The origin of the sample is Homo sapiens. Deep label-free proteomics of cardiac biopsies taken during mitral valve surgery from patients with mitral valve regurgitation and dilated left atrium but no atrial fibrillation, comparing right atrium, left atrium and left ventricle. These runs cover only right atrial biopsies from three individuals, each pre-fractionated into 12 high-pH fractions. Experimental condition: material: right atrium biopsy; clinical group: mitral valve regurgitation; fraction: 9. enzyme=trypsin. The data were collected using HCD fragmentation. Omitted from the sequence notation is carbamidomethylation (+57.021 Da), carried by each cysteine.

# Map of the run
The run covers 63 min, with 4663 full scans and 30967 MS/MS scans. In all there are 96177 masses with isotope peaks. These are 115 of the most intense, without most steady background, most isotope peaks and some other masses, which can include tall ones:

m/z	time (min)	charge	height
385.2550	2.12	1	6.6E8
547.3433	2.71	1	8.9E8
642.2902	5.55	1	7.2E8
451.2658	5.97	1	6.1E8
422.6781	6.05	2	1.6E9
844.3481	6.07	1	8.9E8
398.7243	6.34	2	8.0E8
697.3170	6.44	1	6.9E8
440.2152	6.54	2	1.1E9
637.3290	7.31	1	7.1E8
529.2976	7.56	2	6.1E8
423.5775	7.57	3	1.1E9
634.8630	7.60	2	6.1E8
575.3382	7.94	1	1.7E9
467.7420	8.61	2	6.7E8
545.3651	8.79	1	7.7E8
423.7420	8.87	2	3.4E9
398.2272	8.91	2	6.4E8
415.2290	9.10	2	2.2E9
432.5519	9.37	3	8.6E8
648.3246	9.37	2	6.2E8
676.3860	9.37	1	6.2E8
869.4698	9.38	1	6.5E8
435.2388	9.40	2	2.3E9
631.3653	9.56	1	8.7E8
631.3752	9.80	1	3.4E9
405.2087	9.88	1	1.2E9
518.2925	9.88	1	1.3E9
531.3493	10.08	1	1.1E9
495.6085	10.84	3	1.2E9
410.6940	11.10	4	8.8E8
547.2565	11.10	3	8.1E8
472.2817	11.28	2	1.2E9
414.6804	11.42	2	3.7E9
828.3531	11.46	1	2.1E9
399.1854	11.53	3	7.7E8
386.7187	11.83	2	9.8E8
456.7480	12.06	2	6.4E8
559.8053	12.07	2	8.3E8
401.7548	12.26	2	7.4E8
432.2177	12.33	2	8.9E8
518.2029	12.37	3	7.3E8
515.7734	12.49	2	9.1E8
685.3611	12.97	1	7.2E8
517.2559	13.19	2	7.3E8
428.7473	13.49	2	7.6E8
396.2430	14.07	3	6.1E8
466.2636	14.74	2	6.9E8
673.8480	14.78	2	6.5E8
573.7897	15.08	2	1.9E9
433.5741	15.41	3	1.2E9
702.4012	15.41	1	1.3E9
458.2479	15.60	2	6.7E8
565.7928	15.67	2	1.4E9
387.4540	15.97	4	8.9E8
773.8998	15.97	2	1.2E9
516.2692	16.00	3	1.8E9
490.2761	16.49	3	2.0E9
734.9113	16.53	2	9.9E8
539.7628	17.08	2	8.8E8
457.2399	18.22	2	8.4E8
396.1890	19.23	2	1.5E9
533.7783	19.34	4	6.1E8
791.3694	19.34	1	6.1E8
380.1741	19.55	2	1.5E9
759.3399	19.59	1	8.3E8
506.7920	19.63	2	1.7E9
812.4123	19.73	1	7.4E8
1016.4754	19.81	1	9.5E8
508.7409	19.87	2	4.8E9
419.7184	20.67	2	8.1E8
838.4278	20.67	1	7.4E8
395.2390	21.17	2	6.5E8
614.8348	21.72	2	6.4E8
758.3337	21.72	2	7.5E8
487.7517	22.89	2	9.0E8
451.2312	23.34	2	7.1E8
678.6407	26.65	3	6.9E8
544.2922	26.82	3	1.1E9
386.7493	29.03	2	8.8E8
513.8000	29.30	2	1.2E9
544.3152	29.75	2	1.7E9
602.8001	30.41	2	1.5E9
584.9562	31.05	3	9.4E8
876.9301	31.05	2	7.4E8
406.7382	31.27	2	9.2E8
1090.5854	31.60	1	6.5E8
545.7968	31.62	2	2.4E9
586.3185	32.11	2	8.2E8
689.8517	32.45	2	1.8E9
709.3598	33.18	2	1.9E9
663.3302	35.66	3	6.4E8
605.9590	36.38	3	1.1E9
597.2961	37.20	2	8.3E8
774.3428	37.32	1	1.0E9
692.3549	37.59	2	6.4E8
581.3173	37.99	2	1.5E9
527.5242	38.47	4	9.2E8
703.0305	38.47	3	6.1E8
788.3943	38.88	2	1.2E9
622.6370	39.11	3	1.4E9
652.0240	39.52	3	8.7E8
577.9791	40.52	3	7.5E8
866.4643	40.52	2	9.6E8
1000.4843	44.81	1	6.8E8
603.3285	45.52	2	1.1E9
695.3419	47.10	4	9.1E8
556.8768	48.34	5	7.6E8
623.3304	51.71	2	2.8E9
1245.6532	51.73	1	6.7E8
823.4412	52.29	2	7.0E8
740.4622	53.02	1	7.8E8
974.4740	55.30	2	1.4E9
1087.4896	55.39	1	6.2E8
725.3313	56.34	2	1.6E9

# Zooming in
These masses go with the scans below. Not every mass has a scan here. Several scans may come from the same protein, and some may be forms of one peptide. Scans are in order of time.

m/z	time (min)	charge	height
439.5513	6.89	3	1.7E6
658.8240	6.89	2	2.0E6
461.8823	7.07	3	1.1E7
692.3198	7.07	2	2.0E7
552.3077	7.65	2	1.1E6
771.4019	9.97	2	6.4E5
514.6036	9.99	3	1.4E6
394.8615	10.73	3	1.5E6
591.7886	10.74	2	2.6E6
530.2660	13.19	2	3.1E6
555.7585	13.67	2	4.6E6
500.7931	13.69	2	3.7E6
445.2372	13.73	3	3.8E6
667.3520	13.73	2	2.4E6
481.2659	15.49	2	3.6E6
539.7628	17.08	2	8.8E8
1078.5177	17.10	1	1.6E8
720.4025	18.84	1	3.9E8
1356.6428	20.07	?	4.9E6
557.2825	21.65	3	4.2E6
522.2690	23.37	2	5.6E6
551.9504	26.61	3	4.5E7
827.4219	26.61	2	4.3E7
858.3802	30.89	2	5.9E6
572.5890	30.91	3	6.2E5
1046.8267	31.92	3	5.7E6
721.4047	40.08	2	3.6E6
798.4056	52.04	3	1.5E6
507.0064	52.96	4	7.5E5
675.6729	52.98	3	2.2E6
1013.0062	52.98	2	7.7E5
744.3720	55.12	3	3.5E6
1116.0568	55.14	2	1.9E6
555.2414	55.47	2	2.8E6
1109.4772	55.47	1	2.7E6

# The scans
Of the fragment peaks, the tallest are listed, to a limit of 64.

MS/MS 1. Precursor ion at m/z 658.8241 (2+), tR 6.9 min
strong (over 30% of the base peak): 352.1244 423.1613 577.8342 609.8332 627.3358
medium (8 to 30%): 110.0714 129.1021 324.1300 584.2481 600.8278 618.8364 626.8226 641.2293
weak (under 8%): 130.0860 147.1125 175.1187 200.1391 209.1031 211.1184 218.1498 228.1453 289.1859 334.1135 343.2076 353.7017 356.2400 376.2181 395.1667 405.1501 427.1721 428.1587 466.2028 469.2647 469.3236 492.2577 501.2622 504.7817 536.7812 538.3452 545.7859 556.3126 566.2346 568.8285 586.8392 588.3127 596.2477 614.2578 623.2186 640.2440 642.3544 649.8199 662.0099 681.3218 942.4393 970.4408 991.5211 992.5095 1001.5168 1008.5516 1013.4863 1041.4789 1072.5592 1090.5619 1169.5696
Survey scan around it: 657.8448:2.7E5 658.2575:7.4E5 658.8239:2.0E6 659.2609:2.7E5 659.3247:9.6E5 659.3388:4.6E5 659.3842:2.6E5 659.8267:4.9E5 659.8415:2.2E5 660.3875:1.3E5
Likeliest peptide: ARKLS[Phospho]SAM[Oxidation]SAAK
Probability correct: 95%
Source protein: Malate dehydrogenase, cytoplasmic (MDH1, P40925)
Peak assignments:
y1: 147.1125
y2: 218.1498
y3: 289.1859
y4: 376.2181
y7: 681.3218
b2: 228.1453
b3: 356.2400
b4: 469.3236
y1-H2O: 129.1021
y1-NH3: 130.0860
y2-H2O: 200.1391
y10-H3PO4: 991.5211
b2-NH3: 211.1184
b5-H3PO4: 538.3452
b10-H3PO4: 1001.5168
b10-H3PO4 2+: 501.2622
b11-H3PO4: 1072.5592
b11-H3PO4 2+: 536.7812
p-H3PO4 2+: 609.8332
p-CH4SO 2+: 626.8226
p-H2O 2+: 649.8199

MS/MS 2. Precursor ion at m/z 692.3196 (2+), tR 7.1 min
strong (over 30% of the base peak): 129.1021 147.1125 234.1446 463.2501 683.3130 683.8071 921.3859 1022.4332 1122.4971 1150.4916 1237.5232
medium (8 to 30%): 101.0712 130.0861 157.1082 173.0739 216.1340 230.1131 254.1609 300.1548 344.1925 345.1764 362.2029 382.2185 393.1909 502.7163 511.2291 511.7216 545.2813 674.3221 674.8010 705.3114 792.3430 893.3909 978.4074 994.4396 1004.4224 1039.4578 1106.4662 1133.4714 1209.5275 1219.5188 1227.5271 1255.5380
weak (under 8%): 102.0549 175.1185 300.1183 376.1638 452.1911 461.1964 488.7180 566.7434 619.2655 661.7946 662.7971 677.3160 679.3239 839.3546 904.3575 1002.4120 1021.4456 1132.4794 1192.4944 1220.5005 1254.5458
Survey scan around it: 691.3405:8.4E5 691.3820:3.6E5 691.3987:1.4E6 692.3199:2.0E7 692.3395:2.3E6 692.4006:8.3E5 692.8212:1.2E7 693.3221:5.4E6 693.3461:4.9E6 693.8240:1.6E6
Likeliest peptide: RPQYCSETQSK
Probability correct: 99%
Source protein: Myopalladin (MYPN, Q86TC9)
Peak assignments:
y1: 147.1125
y2: 234.1446
y3: 362.2029
y4: 463.2501
y6: 679.3239
y7: 839.3546
y8: 1002.4120
y10: 1227.5271
b2: 254.1609
b3: 382.2185
b4: 545.2813
b5: 705.3114
b6: 792.3430
b7: 921.3859
b7 2+: 461.1964
b8: 1022.4332
b8 2+: 511.7216
b9: 1150.4916
b10: 1237.5232
b10 2+: 619.2655
y1-H2O: 129.1021
y1-NH3: 130.0861
y2-H2O: 216.1340
y3-H2O: 344.1925
y3-NH3: 345.1764
y10-H2O: 1209.5275
b7-NH3: 904.3575
b7-H2O 2+: 452.1911
b8-H2O: 1004.4224
b8-H2O 2+: 502.7163
b9-H2O: 1132.4794
b9-NH3: 1133.4714
b9-H2O 2+: 566.7434
b10-H2O: 1219.5188
b10-NH3: 1220.5005
a5: 677.3160
a7: 893.3909
a8: 994.4396
a9: 1122.4971
p-H2O 2+: 683.3130
p-NH3 2+: 683.8071
int. TQ: 230.1131
immonium Q: 101.0712
immonium E: 102.0549

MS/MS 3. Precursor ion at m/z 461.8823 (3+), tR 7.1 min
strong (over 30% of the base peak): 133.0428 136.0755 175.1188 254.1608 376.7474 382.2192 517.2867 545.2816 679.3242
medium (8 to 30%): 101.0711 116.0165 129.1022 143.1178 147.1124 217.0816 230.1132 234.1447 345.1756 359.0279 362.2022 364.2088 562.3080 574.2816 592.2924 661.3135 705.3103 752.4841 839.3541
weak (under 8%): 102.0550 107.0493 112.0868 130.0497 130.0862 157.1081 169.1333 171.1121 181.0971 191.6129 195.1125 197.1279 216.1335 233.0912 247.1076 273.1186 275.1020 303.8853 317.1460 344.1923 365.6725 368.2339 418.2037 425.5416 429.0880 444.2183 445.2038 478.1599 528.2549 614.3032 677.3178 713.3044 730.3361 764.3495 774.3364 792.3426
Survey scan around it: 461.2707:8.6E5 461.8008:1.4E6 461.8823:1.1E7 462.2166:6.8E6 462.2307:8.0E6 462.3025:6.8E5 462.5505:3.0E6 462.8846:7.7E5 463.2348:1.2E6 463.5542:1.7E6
Same neutral mass as scan 2, at another charge and at about the same time. Shared peaks include that scan's b4, b5, b6, y1, y2, y3, y6 and y7.
Likeliest peptide: RPQYCSETQSK
Probability correct: 99%
Source protein: Myopalladin (MYPN, Q86TC9)
Peak assignments:
y1: 147.1124
y2: 234.1447
y3: 362.2022
y5: 592.2924
y6: 679.3242
y7: 839.3541
b2: 254.1608
b3: 382.2192
b3 2+: 191.6129
b4: 545.2816
b5: 705.3103
b6: 792.3426
y1-H2O: 129.1022
y1-NH3: 130.0862
y2-H2O: 216.1335
y3-H2O: 344.1923
y3-NH3: 345.1756
y5-H2O: 574.2816
y6-H2O: 661.3135
b3-H2O: 364.2088
b4-NH3: 528.2549
b6-H2O: 774.3364
a4: 517.2867
a5: 677.3178
a6: 764.3495
int. SE: 217.0816
int. TQ: 230.1132
int. TQS: 317.1460
int. CSET: 478.1599
immonium Q: 101.0711
immonium E: 102.0550
immonium R-NH3: 112.0868
immonium C(cam): 133.0428
immonium Y: 136.0755

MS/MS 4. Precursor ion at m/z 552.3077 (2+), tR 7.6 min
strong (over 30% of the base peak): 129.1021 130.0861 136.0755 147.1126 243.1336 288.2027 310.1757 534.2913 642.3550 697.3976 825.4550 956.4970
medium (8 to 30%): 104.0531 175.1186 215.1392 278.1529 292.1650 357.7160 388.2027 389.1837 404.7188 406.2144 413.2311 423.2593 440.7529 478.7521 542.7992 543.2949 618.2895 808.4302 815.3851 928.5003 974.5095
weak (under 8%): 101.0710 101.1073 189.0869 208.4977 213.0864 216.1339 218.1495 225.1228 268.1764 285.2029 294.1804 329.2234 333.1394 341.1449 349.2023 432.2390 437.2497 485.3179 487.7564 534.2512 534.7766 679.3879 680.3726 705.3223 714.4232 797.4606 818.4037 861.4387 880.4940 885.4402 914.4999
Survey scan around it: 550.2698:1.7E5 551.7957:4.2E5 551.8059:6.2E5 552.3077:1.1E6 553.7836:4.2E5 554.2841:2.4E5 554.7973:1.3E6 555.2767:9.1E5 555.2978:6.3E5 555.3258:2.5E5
Likeliest peptide: KRLSPDQMK with an M+1 precursor
Probability correct: 99%
Source protein: Myopalladin (MYPN, Q86TC9)
Peak assignments:
y1: 147.1126
y2: 278.1529
y3: 406.2144
y5: 618.2895
y6: 705.3223
y7: 818.4037
y8: 974.5095
y8 2+: 487.7564
b2: 285.2029
b4: 485.3179
b6: 697.3976
b6 2+: 349.2023
b7: 825.4550
b7 2+: 413.2311
b8: 956.4970
b8 2+: 478.7521
y1-H2O: 129.1021
y1-NH3: 130.0861
y3-H2O: 388.2027
y3-NH3: 389.1837
b2-NH3: 268.1764
b6-H2O: 679.3879
b6-NH3: 680.3726
b7-NH3: 808.4302
b7-NH3 2+: 404.7188
a1: 101.1073
a7: 797.4606
a8: 928.5003
p-H2O 2+: 542.7992
p-NH3 2+: 543.2949
int. PD: 213.0864
int. PDQ: 341.1449
immonium Q: 101.0710
immonium M: 104.0531

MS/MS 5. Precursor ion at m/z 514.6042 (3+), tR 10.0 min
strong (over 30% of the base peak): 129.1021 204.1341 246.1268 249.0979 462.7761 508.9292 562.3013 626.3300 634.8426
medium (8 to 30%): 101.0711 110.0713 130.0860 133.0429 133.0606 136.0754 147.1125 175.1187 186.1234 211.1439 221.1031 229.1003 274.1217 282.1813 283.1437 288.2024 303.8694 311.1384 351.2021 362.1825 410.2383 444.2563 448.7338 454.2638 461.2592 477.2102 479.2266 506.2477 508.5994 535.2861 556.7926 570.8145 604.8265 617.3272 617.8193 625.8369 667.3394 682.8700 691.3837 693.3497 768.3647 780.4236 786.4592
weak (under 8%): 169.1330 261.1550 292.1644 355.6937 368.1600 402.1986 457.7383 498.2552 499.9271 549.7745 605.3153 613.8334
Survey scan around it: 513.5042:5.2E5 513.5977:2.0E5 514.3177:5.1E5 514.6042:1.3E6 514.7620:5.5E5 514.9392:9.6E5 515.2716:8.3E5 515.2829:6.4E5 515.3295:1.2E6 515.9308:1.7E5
Likeliest peptide: CLQSEPARRPTAR
Probability correct: 98%
Source protein: Nuclear receptor-binding protein (NRBP1, Q9UHY1)
Peak assignments:
y1: 175.1187
y4: 444.2563
y8 2+: 462.7761
y10 2+: 570.8145
y11 2+: 634.8426
y12 2+: 691.3837
y12 3+: 461.2592
b2: 274.1217
b9 2+: 549.7745
y5-NH3 2+: 292.1644
y8-NH3 2+: 454.2638
y10-NH3 2+: 562.3013
y11-H2O 2+: 625.8369
y11-NH3 2+: 626.3300
y12-NH3 2+: 682.8700
a1: 133.0429
a2: 246.1268
p-H2O 3+: 508.5994
p-NH3 3+: 508.9292
immonium Q: 101.0711

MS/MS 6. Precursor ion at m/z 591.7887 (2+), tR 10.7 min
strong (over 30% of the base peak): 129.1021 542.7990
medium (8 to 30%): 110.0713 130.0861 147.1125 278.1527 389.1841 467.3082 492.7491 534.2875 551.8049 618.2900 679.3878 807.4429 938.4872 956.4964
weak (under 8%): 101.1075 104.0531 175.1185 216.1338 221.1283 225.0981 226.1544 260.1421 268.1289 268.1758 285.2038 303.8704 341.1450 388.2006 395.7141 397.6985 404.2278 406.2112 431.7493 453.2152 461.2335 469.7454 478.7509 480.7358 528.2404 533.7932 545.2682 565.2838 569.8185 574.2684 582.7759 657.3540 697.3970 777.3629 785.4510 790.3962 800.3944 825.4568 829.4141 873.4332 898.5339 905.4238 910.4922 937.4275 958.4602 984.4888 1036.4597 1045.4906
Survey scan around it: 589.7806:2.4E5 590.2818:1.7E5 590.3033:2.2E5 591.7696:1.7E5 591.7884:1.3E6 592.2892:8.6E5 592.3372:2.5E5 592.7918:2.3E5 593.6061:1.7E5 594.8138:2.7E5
Likeliest peptide: KRLS[Phospho]PDQMK
Probability correct: 98%
Source protein: Myopalladin (MYPN, Q86TC9)
Peak assignments:
y1: 147.1125
y2: 278.1527
y3: 406.2112
y5: 618.2900
b2: 285.2038
b4: 565.2838
b6: 777.3629
b6 2+: 389.1841
b7: 905.4238
b7 2+: 453.2152
b8: 1036.4597
y1-H2O: 129.1021
y1-NH3: 130.0861
y2-H2O: 260.1421
y3-H2O: 388.2006
y7-H3PO4: 800.3944
y8-H3PO4: 956.4964
y8-H3PO4 2+: 478.7509
b2-NH3: 268.1758
b4-H3PO4: 467.3082
b6-H3PO4: 679.3878
b7-H3PO4: 807.4429
b7-H3PO4 2+: 404.2278
b8-H3PO4: 938.4872
b8-H3PO4 2+: 469.7454
a1: 101.1075
p-H3PO4 2+: 542.7990
int. PDQ: 341.1450
immonium M: 104.0531

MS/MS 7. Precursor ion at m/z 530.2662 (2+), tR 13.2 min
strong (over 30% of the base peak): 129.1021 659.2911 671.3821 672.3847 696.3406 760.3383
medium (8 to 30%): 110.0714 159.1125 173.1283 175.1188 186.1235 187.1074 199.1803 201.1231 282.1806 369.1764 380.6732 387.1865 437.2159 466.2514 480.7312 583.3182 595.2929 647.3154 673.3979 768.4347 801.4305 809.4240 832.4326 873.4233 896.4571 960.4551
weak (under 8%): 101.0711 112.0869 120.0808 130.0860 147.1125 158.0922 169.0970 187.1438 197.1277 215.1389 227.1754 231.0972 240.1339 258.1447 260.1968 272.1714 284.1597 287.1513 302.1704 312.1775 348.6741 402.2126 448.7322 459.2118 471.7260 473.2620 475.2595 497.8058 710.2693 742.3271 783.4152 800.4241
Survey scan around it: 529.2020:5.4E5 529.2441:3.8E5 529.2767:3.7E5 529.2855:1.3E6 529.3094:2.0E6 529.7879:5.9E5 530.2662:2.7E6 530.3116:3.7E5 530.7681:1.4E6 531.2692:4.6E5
Likeliest peptide: VSITEAM[Oxidation]HR
Probability correct: 99%
Source protein: Plectin (PLEC, Q15149)
Peak assignments:
y1: 175.1188
y2: 312.1775
y3: 459.2118
y5: 659.2911
y6: 760.3383
y6 2+: 380.6732
y7: 873.4233
y7 2+: 437.2159
y8: 960.4551
y8 2+: 480.7312
b2: 187.1074
y1-NH3: 158.0922
y4-CH4SO: 466.2514
y5-CH4SO: 595.2929
y6-CH4SO: 696.3406
y6-H2O: 742.3271
y6-CH4SO 2+: 348.6741
y7-CH4SO: 809.4240
y8-CH4SO: 896.4571
y8-CH4SO 2+: 448.7322
y8-H2O 2+: 471.7260
b2-H2O: 169.0970
b3-H2O: 282.1806
a2: 159.1125
int. SI-CO: 173.1283
int. IT-CO: 187.1438
int. IT-H2O: 197.1277
int. SI: 201.1231
int. IT: 215.1389
int. TE: 231.0972
int. SIT-H2O: 284.1597
int. SIT: 302.1704
immonium H: 110.0714
immonium R-NH3: 112.0869

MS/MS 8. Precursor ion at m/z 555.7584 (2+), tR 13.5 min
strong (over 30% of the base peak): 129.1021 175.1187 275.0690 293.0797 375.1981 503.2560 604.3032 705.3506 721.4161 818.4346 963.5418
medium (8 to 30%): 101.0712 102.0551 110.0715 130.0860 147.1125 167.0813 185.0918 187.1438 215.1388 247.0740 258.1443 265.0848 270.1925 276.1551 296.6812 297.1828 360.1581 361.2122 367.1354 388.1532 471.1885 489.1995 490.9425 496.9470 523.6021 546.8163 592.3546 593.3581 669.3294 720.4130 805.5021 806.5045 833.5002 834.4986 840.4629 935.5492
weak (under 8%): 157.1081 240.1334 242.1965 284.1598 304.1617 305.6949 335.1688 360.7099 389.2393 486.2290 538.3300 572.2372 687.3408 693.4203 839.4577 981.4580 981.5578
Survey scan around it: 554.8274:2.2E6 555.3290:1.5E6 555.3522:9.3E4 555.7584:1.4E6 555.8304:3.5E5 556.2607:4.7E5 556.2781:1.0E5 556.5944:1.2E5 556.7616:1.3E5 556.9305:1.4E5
Likeliest peptide: EM[Dioxidation]LTTQAER
Probability correct: 90%
Source protein: Myosin regulatory light chain 2, ventricular/cardiac muscle isoform (MYL2, P10916)
Peak assignments:
y1: 175.1187
y2: 304.1617
y3: 375.1981
y4: 503.2560
y5: 604.3032
y6: 705.3506
y7: 818.4346
y8: 981.4580
b2: 293.0797
y1-H2O: 157.1081
y4-NH3: 486.2290
y6-H2O: 687.3408
b2-H2O: 275.0690
b3-H2O: 388.1532
b4-H2O: 489.1995
a1: 102.0551
a2: 265.0848
int. LT-CO: 187.1438
int. LT: 215.1388
immonium Q: 101.0712

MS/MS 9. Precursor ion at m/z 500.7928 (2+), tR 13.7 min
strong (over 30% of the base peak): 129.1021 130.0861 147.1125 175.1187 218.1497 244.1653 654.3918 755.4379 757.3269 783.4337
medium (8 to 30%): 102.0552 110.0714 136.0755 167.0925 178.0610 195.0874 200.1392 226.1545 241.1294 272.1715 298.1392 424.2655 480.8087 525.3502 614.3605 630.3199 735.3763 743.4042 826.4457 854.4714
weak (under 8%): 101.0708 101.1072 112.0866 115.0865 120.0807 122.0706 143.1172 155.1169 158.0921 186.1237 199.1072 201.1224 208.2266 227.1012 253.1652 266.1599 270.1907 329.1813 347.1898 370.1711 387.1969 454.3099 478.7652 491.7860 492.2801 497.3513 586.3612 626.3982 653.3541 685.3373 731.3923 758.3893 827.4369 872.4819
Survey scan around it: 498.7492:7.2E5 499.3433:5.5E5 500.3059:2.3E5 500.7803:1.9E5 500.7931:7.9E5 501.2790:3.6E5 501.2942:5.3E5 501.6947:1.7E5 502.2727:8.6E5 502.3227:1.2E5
Likeliest peptide: LRALAEEAK
Probability correct: 99%
Source protein: Plectin (PLEC, Q15149)
Peak assignments:
y1: 147.1125
y2: 218.1497
y3: 347.1898
y7: 731.3923
b2: 270.1907
b4: 454.3099
b5: 525.3502
b6: 654.3918
b7: 783.4337
b8: 854.4714
y1-H2O: 129.1021
y1-NH3: 130.0861
y2-H2O: 200.1392
y2-NH3: 201.1224
y3-H2O: 329.1813
b2-NH3: 253.1652
a5: 497.3513
a6: 626.3982
a7: 755.4379
p-H2O 2+: 491.7860
p-NH3 2+: 492.2801
immonium K: 101.1072
immonium E: 102.0552
immonium R-NH3: 112.0866

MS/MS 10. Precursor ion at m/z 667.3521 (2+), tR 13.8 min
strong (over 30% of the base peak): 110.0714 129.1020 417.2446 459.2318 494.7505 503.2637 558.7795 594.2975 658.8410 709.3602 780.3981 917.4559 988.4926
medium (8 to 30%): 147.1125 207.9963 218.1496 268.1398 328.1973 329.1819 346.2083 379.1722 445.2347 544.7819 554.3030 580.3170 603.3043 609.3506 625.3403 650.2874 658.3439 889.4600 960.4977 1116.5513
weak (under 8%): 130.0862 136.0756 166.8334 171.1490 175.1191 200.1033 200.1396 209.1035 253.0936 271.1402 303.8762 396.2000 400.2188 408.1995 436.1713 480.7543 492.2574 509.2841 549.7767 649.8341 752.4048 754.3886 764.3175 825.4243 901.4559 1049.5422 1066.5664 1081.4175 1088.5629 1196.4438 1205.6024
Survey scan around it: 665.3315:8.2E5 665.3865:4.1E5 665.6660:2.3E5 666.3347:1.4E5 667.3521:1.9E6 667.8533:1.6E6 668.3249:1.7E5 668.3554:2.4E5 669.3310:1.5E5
Likeliest peptide: [Gln->pyro-Glu]-QRQLAEAHAQAK
Probability correct: 99%
Source protein: Plectin (PLEC, Q15149)
Peak assignments:
y1: 147.1125
y2: 218.1496
y3: 346.2083
y4: 417.2446
y5: 554.3030
y6: 625.3403
y7: 754.3886
y8: 825.4243
y10: 1066.5664
b2: 268.1398
b3: 396.2000
b4: 509.2841
b5: 580.3170
b6: 709.3602
b7: 780.3981
b8: 917.4559
b8 2+: 459.2318
b9: 988.4926
b9 2+: 494.7505
b10: 1116.5513
b10 2+: 558.7795
b11 2+: 594.2975
y1-H2O: 129.1020
y1-NH3: 130.0862
y2-H2O: 200.1396
y3-H2O: 328.1973
y3-NH3: 329.1819
y4-NH3: 400.2188
y10-NH3: 1049.5422
b3-NH3: 379.1722
b4-NH3: 492.2574
b10-H2O 2+: 549.7767
a7: 752.4048
a8: 889.4600
a9: 960.4977
a10: 1088.5629
p-H2O 2+: 658.3439
p-NH3 2+: 658.8410
int. AQ: 200.1033
int. AH: 209.1035
int. AQA: 271.1402
int. AHAQ: 408.1995
immonium H: 110.0714

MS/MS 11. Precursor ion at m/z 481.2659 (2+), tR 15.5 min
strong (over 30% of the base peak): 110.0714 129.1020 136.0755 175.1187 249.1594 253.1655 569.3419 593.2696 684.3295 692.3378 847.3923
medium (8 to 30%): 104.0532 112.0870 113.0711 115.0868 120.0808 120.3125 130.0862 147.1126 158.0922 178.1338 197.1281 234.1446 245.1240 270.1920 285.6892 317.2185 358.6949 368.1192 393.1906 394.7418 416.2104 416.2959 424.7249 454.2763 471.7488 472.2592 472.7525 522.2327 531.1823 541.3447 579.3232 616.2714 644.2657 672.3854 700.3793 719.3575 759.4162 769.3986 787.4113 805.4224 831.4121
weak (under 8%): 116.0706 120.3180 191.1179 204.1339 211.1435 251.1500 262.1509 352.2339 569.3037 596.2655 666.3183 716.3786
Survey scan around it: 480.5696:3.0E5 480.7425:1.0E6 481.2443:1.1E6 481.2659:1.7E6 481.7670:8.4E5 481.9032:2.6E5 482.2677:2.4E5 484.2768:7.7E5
Likeliest peptide: LRVAEMSR
Probability correct: 99%
Source protein: Plectin (PLEC, Q15149)
Peak assignments:
y1: 175.1187
y2: 262.1509
y3: 393.1906
y4: 522.2327
y5: 593.2696
y6: 692.3378
y7 2+: 424.7249
b2: 270.1920
b5: 569.3419
b6: 700.3793
b7: 787.4113
y1-NH3: 158.0922
y2-NH3: 245.1240
y7-NH3: 831.4121
y7-NH3 2+: 416.2104
b2-NH3: 253.1655
b3-NH3: 352.2339
b7-H2O: 769.3986
a5: 541.3447
a6: 672.3854
a7: 759.4162
p-H2O 2+: 472.2592
p-NH3 2+: 472.7525
immonium M: 104.0532
immonium R-NH3: 112.0870

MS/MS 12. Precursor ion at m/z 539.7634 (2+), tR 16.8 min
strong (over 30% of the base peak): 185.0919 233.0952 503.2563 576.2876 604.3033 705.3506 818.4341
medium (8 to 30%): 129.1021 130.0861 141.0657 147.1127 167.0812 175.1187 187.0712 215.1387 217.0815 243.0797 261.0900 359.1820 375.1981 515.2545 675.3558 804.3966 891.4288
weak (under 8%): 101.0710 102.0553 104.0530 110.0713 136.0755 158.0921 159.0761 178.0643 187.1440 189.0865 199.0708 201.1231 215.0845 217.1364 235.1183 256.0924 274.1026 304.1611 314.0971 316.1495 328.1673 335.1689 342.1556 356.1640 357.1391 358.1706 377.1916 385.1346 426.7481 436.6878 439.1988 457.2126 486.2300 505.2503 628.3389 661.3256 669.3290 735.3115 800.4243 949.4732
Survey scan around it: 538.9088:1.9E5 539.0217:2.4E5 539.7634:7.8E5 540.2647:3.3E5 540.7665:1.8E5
Relative to scan 8, this peptide measures about 31.99 Da lighter. Recurring here: that scan's y1, y2, y3, y4, y5, y6 and y7. Shifted by that mass: scan 8's b2 to 261.0900, y8 to 949.4732.
Likeliest peptide: EMLTTQAER
Probability correct: 99%
Source protein: Myosin regulatory light chain 2, ventricular/cardiac muscle isoform (MYL2, P10916)
Peak assignments:
y1: 175.1187
y2: 304.1611
y3: 375.1981
y4: 503.2563
y5: 604.3033
y6: 705.3506
y7: 818.4341
y8: 949.4732
b2: 261.0900
y1-NH3: 158.0921
y3-NH3: 358.1706
y4-NH3: 486.2300
y7-H2O: 800.4243
b2-H2O: 243.0797
b3-H2O: 356.1640
b4-H2O: 457.2126
a1: 102.0553
a2: 233.0952
int. LT-CO: 187.1440
int. LT: 215.1387
immonium Q: 101.0710
immonium M: 104.0530

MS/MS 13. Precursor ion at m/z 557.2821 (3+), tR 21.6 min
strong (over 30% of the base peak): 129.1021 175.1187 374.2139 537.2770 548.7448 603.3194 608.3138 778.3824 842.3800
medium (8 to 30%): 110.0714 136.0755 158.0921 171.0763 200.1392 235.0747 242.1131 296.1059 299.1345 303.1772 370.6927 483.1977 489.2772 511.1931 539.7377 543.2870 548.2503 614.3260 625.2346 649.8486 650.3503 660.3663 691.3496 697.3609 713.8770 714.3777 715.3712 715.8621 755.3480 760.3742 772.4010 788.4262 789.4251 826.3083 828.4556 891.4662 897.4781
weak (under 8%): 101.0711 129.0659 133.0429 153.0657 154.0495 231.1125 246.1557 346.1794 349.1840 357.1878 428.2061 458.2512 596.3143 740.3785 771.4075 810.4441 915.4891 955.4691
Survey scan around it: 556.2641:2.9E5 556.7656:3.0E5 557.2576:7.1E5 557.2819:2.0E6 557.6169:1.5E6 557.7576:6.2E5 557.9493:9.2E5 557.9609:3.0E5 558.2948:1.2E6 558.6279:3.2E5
Likeliest peptide: AKAGAGSATLSM[Oxidation]AYAGAR
Probability correct: 98%
Source protein: Malate dehydrogenase, mitochondrial (MDH2, P40926)
Peak assignments:
y1: 175.1187
y2: 246.1557
y3: 303.1772
y4: 374.2139
y5: 537.2770
y6: 608.3138
y7: 755.3480
y8: 842.3800
y9: 955.4691
b2: 200.1392
b7: 543.2870
b8: 614.3260
b9: 715.3712
b10: 828.4556
b11: 915.4891
b11 2+: 458.2512
y1-NH3: 158.0921
y4-NH3: 357.1878
y7-CH4SO: 691.3496
y8-CH4SO: 778.3824
y9-CH4SO: 891.4662
b8-H2O: 596.3143
b9-H2O: 697.3609
b9-H2O 2+: 349.1840
b10-H2O: 810.4441
b11-H2O: 897.4781
int. AG-CO: 101.0711
int. AG: 129.0659
int. SM[Oxidation]: 235.0747
immonium Y: 136.0755

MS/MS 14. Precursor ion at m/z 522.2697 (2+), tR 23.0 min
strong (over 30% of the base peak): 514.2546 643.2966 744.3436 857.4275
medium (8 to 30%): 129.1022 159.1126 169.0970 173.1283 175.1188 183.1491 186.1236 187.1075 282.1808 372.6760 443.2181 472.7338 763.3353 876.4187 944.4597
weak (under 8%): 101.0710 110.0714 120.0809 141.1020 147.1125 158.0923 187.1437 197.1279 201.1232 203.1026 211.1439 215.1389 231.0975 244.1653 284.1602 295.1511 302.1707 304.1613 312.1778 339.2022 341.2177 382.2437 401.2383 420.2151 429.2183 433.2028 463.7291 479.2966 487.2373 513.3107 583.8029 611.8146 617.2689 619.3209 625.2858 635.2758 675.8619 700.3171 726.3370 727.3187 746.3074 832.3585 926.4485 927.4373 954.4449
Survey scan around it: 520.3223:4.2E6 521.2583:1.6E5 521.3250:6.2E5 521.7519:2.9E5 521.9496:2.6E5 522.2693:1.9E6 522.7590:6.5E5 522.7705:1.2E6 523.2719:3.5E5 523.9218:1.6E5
Against scan 7, this peptide measures about 15.99 Da lighter. Recurring here: scan 7's b2, y1 and y2. Shifted by that mass, divided by the ion's charge: that scan's y3 to 443.2181, y5 to 643.2966, y6 to 744.3436, y6 2+ to 372.6760, y7 to 857.4275.
Likeliest peptide: VSITEAMHR
Probability correct: 99%
Source protein: Plectin (PLEC, Q15149)
Peak assignments:
y1: 175.1188
y2: 312.1778
y3: 443.2181
y4: 514.2546
y5: 643.2966
y6: 744.3436
y6 2+: 372.6760
y7: 857.4275
y7 2+: 429.2183
y8: 944.4597
y8 2+: 472.7338
b2: 187.1075
b4: 401.2383
y1-NH3: 158.0923
y2-NH3: 295.1511
y5-H2O: 625.2858
y6-H2O: 726.3370
y6-NH3: 727.3187
y7-H2O 2+: 420.2151
y8-H2O: 926.4485
y8-NH3: 927.4373
y8-H2O 2+: 463.7291
b2-H2O: 169.0970
b3-H2O: 282.1808
a2: 159.1126
int. SI-CO: 173.1283
int. IT-CO: 187.1437
int. IT-H2O: 197.1279
int. SI: 201.1232
int. TE-CO: 203.1026
int. IT: 215.1389
int. TE: 231.0975
int. SIT-H2O: 284.1602
int. SIT: 302.1707
immonium H: 110.0714

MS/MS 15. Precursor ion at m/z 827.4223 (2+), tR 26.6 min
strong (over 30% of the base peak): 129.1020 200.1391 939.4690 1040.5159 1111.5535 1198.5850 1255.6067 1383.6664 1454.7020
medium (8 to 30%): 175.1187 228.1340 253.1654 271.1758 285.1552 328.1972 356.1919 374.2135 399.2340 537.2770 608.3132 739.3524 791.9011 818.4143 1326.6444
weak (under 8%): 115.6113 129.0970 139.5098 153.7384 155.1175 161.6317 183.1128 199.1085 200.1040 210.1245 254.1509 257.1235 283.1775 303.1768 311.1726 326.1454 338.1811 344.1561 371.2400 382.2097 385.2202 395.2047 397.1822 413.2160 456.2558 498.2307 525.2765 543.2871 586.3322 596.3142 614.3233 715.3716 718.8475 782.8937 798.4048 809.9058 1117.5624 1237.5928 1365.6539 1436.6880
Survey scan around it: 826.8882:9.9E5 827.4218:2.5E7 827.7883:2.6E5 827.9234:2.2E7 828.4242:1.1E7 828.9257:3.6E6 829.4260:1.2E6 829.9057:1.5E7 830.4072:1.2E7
Relative to scan 13, this peptide measures about 15.99 Da lighter. The peaks in common include scan 13's b7, b8, b9, y1, y3, y4, y5 and y6. Moved by the same mass: that scan's y7 to 739.3524, y9 to 939.4690.
Likeliest peptide: AKAGAGSATLSMAYAGAR
Probability correct: 99%
Source protein: Malate dehydrogenase, mitochondrial (MDH2, P40926)
Peak assignments:
y1: 175.1187
y3: 303.1768
y4: 374.2135
y5: 537.2770
y6: 608.3132
y7: 739.3524
y9: 939.4690
y10: 1040.5159
y11: 1111.5535
y12: 1198.5850
y13: 1255.6067
y14: 1326.6444
y15: 1383.6664
y16: 1454.7020
y17 2+: 791.9011
b2: 200.1391
b3: 271.1758
b4: 328.1972
b5: 399.2340
b6: 456.2558
b7: 543.2871
b8: 614.3233
b9: 715.3716
b13: 1117.5624
y13-H2O: 1237.5928
y15-H2O: 1365.6539
y16-H2O: 1436.6880
y16-H2O 2+: 718.8475
y17-H2O 2+: 782.8937
b2-NH3: 183.1128
b3-H2O: 253.1654
b3-NH3: 254.1509
b4-NH3: 311.1726
b5-NH3: 382.2097
b7-H2O: 525.2765
b8-H2O: 596.3142
a5: 371.2400
a8: 586.3322
p-H2O 2+: 818.4143
int. AGA: 200.1040
int. AGAG: 257.1235

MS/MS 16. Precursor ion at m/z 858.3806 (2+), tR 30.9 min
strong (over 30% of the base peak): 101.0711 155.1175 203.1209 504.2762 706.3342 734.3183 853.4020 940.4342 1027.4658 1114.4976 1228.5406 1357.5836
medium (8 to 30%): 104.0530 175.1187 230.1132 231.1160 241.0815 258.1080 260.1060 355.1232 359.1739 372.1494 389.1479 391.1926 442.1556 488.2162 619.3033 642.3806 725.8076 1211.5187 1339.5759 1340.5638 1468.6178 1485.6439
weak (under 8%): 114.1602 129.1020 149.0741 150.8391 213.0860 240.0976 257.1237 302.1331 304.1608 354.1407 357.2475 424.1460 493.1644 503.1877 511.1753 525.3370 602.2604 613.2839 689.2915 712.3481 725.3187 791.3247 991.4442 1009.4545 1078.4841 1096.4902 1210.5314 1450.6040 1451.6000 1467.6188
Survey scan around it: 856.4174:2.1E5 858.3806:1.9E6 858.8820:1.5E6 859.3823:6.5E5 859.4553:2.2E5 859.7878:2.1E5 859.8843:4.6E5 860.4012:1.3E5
Likeliest peptide: VMQENSSSFSDLSER
Probability correct: 99%
Source protein: Myopalladin (MYPN, Q86TC9)
Peak assignments:
y1: 175.1187
y2: 304.1608
y3: 391.1926
y4: 504.2762
y5: 619.3033
y6: 706.3342
y7: 853.4020
y8: 940.4342
y9: 1027.4658
y10: 1114.4976
y11: 1228.5406
y12: 1357.5836
y13: 1485.6439
b2: 231.1160
b3: 359.1739
b4: 488.2162
b5: 602.2604
b6: 689.2915
y9-H2O: 1009.4545
y10-H2O: 1096.4902
y11-H2O: 1210.5314
y11-NH3: 1211.5187
y12-H2O: 1339.5759
y12-NH3: 1340.5638
y13-H2O: 1467.6188
y13-NH3: 1468.6178
y13-H2O 2+: 734.3183
a2: 203.1209
int. QE-CO: 230.1132
int. QE-H2O: 240.0976
int. QE: 258.1080
int. MQ: 260.1060
int. QEN-H2O: 354.1407
int. QEN: 372.1494
int. MQE: 389.1479
int. MQEN: 503.1877
immonium Q: 101.0711
immonium M: 104.0530

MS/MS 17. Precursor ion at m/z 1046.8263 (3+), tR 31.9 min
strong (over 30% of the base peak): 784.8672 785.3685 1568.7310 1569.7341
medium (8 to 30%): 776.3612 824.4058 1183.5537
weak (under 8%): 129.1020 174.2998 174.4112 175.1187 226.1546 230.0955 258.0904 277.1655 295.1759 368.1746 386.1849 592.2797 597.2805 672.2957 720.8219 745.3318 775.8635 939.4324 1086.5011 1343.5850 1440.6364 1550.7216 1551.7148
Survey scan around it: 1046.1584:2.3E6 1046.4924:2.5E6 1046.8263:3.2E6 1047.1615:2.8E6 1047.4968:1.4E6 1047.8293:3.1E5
Likeliest peptide: not identified

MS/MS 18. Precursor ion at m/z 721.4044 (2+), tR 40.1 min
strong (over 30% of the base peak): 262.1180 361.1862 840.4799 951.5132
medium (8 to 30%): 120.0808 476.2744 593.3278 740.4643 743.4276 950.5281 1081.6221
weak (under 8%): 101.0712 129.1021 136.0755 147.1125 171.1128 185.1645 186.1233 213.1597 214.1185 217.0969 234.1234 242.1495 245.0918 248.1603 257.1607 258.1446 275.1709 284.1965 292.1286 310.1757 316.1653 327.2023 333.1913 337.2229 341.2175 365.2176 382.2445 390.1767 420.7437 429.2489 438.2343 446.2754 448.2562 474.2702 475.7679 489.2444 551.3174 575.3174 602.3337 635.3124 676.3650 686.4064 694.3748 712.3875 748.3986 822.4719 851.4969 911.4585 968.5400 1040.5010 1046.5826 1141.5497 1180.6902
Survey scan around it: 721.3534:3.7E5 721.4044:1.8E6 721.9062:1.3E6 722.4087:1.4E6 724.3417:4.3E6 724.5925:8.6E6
Likeliest peptide: FNVIQPGPIK[Succinyl]TK
Probability correct: 90%
Source protein: 2,4-dienoyl-CoA reductase [(3E)-enoyl-CoA-producing], mitochondrial (DECR1, Q16698)
Peak assignments:
y1: 147.1125
y2: 248.1603
y3: 476.2744
y5: 686.4064
y6: 743.4276
y7: 840.4799
y7 2+: 420.7437
y8: 968.5400
y9: 1081.6221
y10: 1180.6902
b2: 262.1180
b3: 361.1862
b4: 474.2702
b5: 602.3337
y1-H2O: 129.1021
y7-H2O: 822.4719
y8-H2O: 950.5281
y8-NH3: 951.5132
y8-H2O 2+: 475.7679
b2-NH3: 245.0918
a2: 234.1234
a3: 333.1913
a4: 446.2754
int. VI-CO: 185.1645
int. NV-CO: 186.1233
int. VI: 213.1597
int. NV: 214.1185
int. IQ: 242.1495
int. NVI: 327.2023
int. VIQ: 341.2175
int. PGPI: 365.2176
int. PGPIK[Succinyl]: 593.3278
int. PGPIK[Succinyl]T: 694.3748
immonium Q: 101.0712
immonium F: 120.0808

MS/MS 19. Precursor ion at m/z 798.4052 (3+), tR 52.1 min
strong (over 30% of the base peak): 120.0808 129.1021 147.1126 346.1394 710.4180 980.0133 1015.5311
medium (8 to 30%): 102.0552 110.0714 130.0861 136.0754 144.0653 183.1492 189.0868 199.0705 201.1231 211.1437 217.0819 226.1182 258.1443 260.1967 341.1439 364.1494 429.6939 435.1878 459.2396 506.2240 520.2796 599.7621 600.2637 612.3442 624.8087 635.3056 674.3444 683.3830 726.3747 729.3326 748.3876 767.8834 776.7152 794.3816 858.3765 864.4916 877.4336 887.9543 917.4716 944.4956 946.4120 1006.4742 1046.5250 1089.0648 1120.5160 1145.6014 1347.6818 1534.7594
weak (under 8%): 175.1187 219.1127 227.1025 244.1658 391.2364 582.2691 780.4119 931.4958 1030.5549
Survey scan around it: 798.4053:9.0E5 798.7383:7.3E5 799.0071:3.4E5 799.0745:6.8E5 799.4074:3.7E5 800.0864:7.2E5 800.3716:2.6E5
Likeliest peptide: DTFAALGRVN[Deamidated]VKNEEIDEMIK
Probability correct: 99%
Source protein: Myosin regulatory light chain 2, ventricular/cardiac muscle isoform (MYL2, P10916)
Peak assignments:
y1: 147.1126
y2: 260.1967
y3: 391.2364
y4: 520.2796
y5: 635.3056
y6: 748.3876
y7: 877.4336
y8: 1006.4742
y9: 1120.5160
y10 2+: 624.8087
y11: 1347.6818
y11 2+: 674.3444
y15 2+: 887.9543
y16 2+: 944.4956
y17 2+: 980.0133
y18 2+: 1015.5311
y19 2+: 1089.0648
y19 3+: 726.3747
b2: 217.0819
b3: 364.1494
b4: 435.1878
b5: 506.2240
b9: 931.4958
b10: 1046.5250
b11: 1145.6014
y1-H2O: 129.1021
y1-NH3: 130.0861
b2-H2O: 199.0705
b3-H2O: 346.1394
a2: 189.0868
int. FA: 219.1127
immonium E: 102.0552
immonium F: 120.0808

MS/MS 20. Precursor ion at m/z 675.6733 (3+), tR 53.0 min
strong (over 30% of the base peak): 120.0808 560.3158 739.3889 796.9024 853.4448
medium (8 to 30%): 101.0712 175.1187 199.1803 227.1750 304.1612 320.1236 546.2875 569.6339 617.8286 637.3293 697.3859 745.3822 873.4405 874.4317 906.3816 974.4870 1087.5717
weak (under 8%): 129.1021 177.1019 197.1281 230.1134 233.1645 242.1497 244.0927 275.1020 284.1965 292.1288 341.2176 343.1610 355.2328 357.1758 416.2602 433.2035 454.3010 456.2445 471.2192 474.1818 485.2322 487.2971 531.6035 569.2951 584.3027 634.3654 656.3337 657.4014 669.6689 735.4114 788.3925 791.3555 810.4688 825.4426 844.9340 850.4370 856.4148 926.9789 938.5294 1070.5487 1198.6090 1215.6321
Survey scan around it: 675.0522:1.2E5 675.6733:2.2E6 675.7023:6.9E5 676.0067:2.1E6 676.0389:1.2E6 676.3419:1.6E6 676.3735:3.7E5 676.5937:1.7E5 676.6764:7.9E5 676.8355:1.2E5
Likeliest peptide: DGFIDKN[Deamidated]DLRDTFAALGR
Probability correct: 99%
Source protein: Myosin regulatory light chain 2, ventricular/cardiac muscle isoform (MYL2, P10916)
Peak assignments:
y1: 175.1187
y4: 416.2602
y5: 487.2971
y6: 634.3654
y7: 735.4114
y8: 850.4370
y10 2+: 560.3158
y11 2+: 617.8286
y13 2+: 739.3889
y14 2+: 796.9024
y15 2+: 853.4448
y15 3+: 569.2951
y16 2+: 926.9789
y17 3+: 637.3293
b3: 320.1236
b4: 433.2035
b7: 791.3555
b8: 906.3816
y14-NH3 2+: 788.3925
y15-NH3 2+: 844.9340
a3: 292.1288
p-H2O 3+: 669.6689
int. ALG: 242.1497
int. DKN[Deamidated]D: 474.1818
immonium F: 120.0808
y15 3+ isotope: 569.6339

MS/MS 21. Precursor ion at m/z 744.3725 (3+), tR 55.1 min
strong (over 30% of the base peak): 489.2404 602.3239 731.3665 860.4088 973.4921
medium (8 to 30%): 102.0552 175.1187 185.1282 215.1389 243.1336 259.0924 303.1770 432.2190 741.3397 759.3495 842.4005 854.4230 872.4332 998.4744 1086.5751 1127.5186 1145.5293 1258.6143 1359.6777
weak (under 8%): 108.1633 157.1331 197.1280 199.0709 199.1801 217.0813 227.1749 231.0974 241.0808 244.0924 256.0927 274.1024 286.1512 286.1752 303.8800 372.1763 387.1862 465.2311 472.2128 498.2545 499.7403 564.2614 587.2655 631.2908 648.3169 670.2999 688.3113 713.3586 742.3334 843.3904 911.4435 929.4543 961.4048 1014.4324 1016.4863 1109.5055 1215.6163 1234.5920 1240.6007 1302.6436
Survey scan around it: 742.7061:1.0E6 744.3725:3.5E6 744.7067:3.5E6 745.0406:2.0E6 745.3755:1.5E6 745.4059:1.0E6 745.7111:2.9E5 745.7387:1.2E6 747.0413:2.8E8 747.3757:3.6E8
Likeliest peptide: IATETDQIGSEIIEELGEQR
Probability correct: 99%
Source protein: Vesicle transport through interaction with t-SNAREs homolog 1B (VTI1B, Q9UEU0)
Peak assignments:
y1: 175.1187
y2: 303.1770
y3: 432.2190
y4: 489.2404
y5: 602.3239
y6: 731.3665
y7: 860.4088
y8: 973.4921
y9: 1086.5751
y10: 1215.6163
y11: 1302.6436
y12: 1359.6777
b2: 185.1282
b3: 286.1752
b6: 631.2908
b7: 759.3495
b8: 872.4332
b9: 929.4543
b10: 1016.4863
b11: 1145.5293
b12: 1258.6143
y2-NH3: 286.1512
y4-NH3: 472.2128
y6-H2O: 713.3586
y7-H2O: 842.4005
b5-H2O: 498.2545
b7-H2O: 741.3397
b8-H2O: 854.4230
b9-H2O: 911.4435
b10-H2O: 998.4744
b11-H2O: 1127.5186
b12-H2O: 1240.6007
a2: 157.1331
int. TD-H2O: 199.0709
int. II-CO: 199.1801
int. EI-CO: 215.1389
int. TD: 217.0813
int. II: 227.1749
int. TE: 231.0974
int. EE-H2O: 241.0808
int. EI: 243.1336
int. DQ: 244.0924
int. GSE-H2O: 256.0927
int. EE: 259.0924
int. GSE: 274.1024
int. IEE: 372.1763
int. IGSE: 387.1862
immonium E: 102.0552

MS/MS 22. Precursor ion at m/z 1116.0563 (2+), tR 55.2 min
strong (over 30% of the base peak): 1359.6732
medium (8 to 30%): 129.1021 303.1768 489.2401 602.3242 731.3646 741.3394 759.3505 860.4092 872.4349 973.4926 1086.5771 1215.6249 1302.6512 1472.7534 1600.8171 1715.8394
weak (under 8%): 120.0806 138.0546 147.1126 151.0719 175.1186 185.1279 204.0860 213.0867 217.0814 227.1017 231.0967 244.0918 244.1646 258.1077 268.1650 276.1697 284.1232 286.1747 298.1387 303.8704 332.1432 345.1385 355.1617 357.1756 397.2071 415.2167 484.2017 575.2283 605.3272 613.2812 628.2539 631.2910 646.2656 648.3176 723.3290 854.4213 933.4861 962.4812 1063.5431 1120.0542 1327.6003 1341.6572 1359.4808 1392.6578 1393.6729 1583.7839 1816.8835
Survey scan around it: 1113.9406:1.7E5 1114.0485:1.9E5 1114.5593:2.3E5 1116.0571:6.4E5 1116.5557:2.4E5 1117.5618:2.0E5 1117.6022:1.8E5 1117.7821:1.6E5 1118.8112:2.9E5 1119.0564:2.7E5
The same neutral mass as scan 21, in a different charge state and at about the same time. The peaks in common include scan 21's y5, y6, y7, y8, y9, y10, y11 and y12.
Likeliest peptide: IATETDQIGSEIIEELGEQR
Probability correct: 99%
Source protein: Vesicle transport through interaction with t-SNAREs homolog 1B (VTI1B, Q9UEU0)
Peak assignments:
y1: 175.1186
y2: 303.1768
y4: 489.2401
y5: 602.3242
y6: 731.3646
y7: 860.4092
y8: 973.4926
y9: 1086.5771
y10: 1215.6249
y11: 1302.6512
y12: 1359.6732
y13: 1472.7534
y14: 1600.8171
y15: 1715.8394
y16: 1816.8835
b2: 185.1279
b3: 286.1747
b4: 415.2167
b6: 631.2910
b7: 759.3505
b8: 872.4349
y12-H2O: 1341.6572
y14-NH3: 1583.7839
b3-H2O: 268.1650
b4-H2O: 397.2071
b6-H2O: 613.2812
b7-H2O: 741.3394
b8-H2O: 854.4213
int. TE-H2O: 213.0867
int. TD: 217.0814
int. TE: 231.0967
int. DQ: 244.0918
int. EQ: 258.1077
int. TET: 332.1432
int. TDQ: 345.1385
int. DQI: 357.1756

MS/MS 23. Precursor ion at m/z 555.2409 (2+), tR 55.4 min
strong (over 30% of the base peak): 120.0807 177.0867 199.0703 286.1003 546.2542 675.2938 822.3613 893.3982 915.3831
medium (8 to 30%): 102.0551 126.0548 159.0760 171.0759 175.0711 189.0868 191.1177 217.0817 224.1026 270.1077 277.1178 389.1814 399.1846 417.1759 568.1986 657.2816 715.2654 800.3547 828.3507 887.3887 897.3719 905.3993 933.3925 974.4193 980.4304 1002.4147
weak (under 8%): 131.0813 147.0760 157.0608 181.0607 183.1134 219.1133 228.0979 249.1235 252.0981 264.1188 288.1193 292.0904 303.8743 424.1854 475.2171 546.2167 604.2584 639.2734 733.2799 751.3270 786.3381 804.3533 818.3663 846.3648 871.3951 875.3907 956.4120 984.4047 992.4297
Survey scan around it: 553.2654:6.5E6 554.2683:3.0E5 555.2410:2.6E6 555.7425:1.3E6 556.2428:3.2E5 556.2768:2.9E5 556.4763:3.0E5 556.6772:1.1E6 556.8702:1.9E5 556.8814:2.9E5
Likeliest peptide: ESAFEFLSSA plus a sodium ion in place of a proton (+21.982 Da), site not determined
Probability correct: 90%
Source protein: Malate dehydrogenase, cytoplasmic (MDH1, P40925)
Peak assignments:
y2: 177.0867
y3: 264.1188
y6: 675.2938
y7: 822.3613
y8: 893.3982
y9: 980.4304
b2: 217.0817
b3: 288.1193
b6: 733.2799
b7: 846.3648
b8: 933.3925
y2-H2O: 159.0760
y6-H2O: 657.2816
y7-H2O: 804.3533
y8-H2O: 875.3907
b2-H2O: 199.0703
b3-H2O: 270.1077
b4-H2O: 417.1759
b5-H2O: 568.1986
b6-H2O: 715.2654
b7-H2O: 828.3507
b8-H2O: 915.3831
b9-H2O: 1002.4147
a1: 102.0551
a2: 189.0868
a7: 818.3663
a8: 905.3993
int. SS-CO: 147.0760
int. SS-H2O: 157.0608
int. SS: 175.0711
int. AF-CO: 191.1177
int. AF: 219.1133
immonium F: 120.0807

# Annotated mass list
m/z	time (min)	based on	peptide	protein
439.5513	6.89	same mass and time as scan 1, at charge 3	ARKLS[Phospho]SAM[Oxidation]SAAK	MDH1
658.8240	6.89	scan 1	ARKLS[Phospho]SAM[Oxidation]SAAK	MDH1
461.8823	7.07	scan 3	RPQYCSETQSK	MYPN
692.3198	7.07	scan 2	RPQYCSETQSK	MYPN
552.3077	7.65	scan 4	KRLSPDQMK with an M+1 precursor	MYPN
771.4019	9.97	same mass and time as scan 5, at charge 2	CLQSEPARRPTAR	NRBP1
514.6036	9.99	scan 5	CLQSEPARRPTAR	NRBP1
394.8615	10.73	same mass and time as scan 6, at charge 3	KRLS[Phospho]PDQMK	MYPN
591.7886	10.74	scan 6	KRLS[Phospho]PDQMK	MYPN
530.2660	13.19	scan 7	VSITEAM[Oxidation]HR	PLEC
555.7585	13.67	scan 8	EM[Dioxidation]LTTQAER	MYL2
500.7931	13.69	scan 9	LRALAEEAK	PLEC
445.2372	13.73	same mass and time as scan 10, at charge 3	[Gln->pyro-Glu]-QRQLAEAHAQAK	PLEC
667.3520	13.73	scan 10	[Gln->pyro-Glu]-QRQLAEAHAQAK	PLEC
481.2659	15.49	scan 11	LRVAEMSR	PLEC
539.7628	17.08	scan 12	EMLTTQAER	MYL2
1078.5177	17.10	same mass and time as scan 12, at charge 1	EMLTTQAER	MYL2
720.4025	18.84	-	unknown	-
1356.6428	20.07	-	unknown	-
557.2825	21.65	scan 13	AKAGAGSATLSM[Oxidation]AYAGAR	MDH2
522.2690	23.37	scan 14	VSITEAMHR	PLEC
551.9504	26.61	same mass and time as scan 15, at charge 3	AKAGAGSATLSMAYAGAR	MDH2
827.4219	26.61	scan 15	AKAGAGSATLSMAYAGAR	MDH2
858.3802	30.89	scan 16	VMQENSSSFSDLSER	MYPN
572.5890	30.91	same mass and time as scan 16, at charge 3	VMQENSSSFSDLSER	MYPN
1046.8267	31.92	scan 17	unknown	-
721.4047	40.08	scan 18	FNVIQPGPIK[Succinyl]TK	DECR1
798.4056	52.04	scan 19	DTFAALGRVN[Deamidated]VKNEEIDEMIK	MYL2
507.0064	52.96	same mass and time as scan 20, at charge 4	DGFIDKN[Deamidated]DLRDTFAALGR	MYL2
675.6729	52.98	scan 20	DGFIDKN[Deamidated]DLRDTFAALGR	MYL2
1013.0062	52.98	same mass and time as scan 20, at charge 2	DGFIDKN[Deamidated]DLRDTFAALGR	MYL2
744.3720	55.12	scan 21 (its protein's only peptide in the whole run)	IATETDQIGSEIIEELGEQR	VTI1B (rests on one peptide)
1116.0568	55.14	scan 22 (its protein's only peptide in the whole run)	IATETDQIGSEIIEELGEQR	VTI1B (rests on one peptide)
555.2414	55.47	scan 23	ESAFEFLSSA with a sodium ion in place of a proton (+21.982 Da); the site is not settled	MDH1
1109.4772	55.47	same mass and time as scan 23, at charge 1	ESAFEFLSSA with a sodium ion in place of a proton (+21.982 Da); the site is not settled	MDH1

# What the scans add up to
- Scans 1 and 23: 2 peptides of Malate dehydrogenase, cytoplasmic (MDH1, P40925). These scans cover residues 237-248 and 325-334 of its 334 residues.
- Scans 2, 3, 4, 6 and 16: 3 peptides of Myopalladin (MYPN, Q86TC9). These scans cover residues 98-106, 137-147 and 191-205 of its 1320 residues.
- Scans 7, 9, 10, 11 and 14: 4 peptides of Plectin (PLEC, Q15149). These scans cover residues 1509-1520, 1943-1951, 2524-2531 and 4429-4437 of its 4684 residues.
- Scans 8, 12, 19 and 20: 3 peptides of Myosin regulatory light chain 2, ventricular/cardiac muscle isoform (MYL2, P10916). These scans cover residues 41-71 and 121-129 of its 166 residues.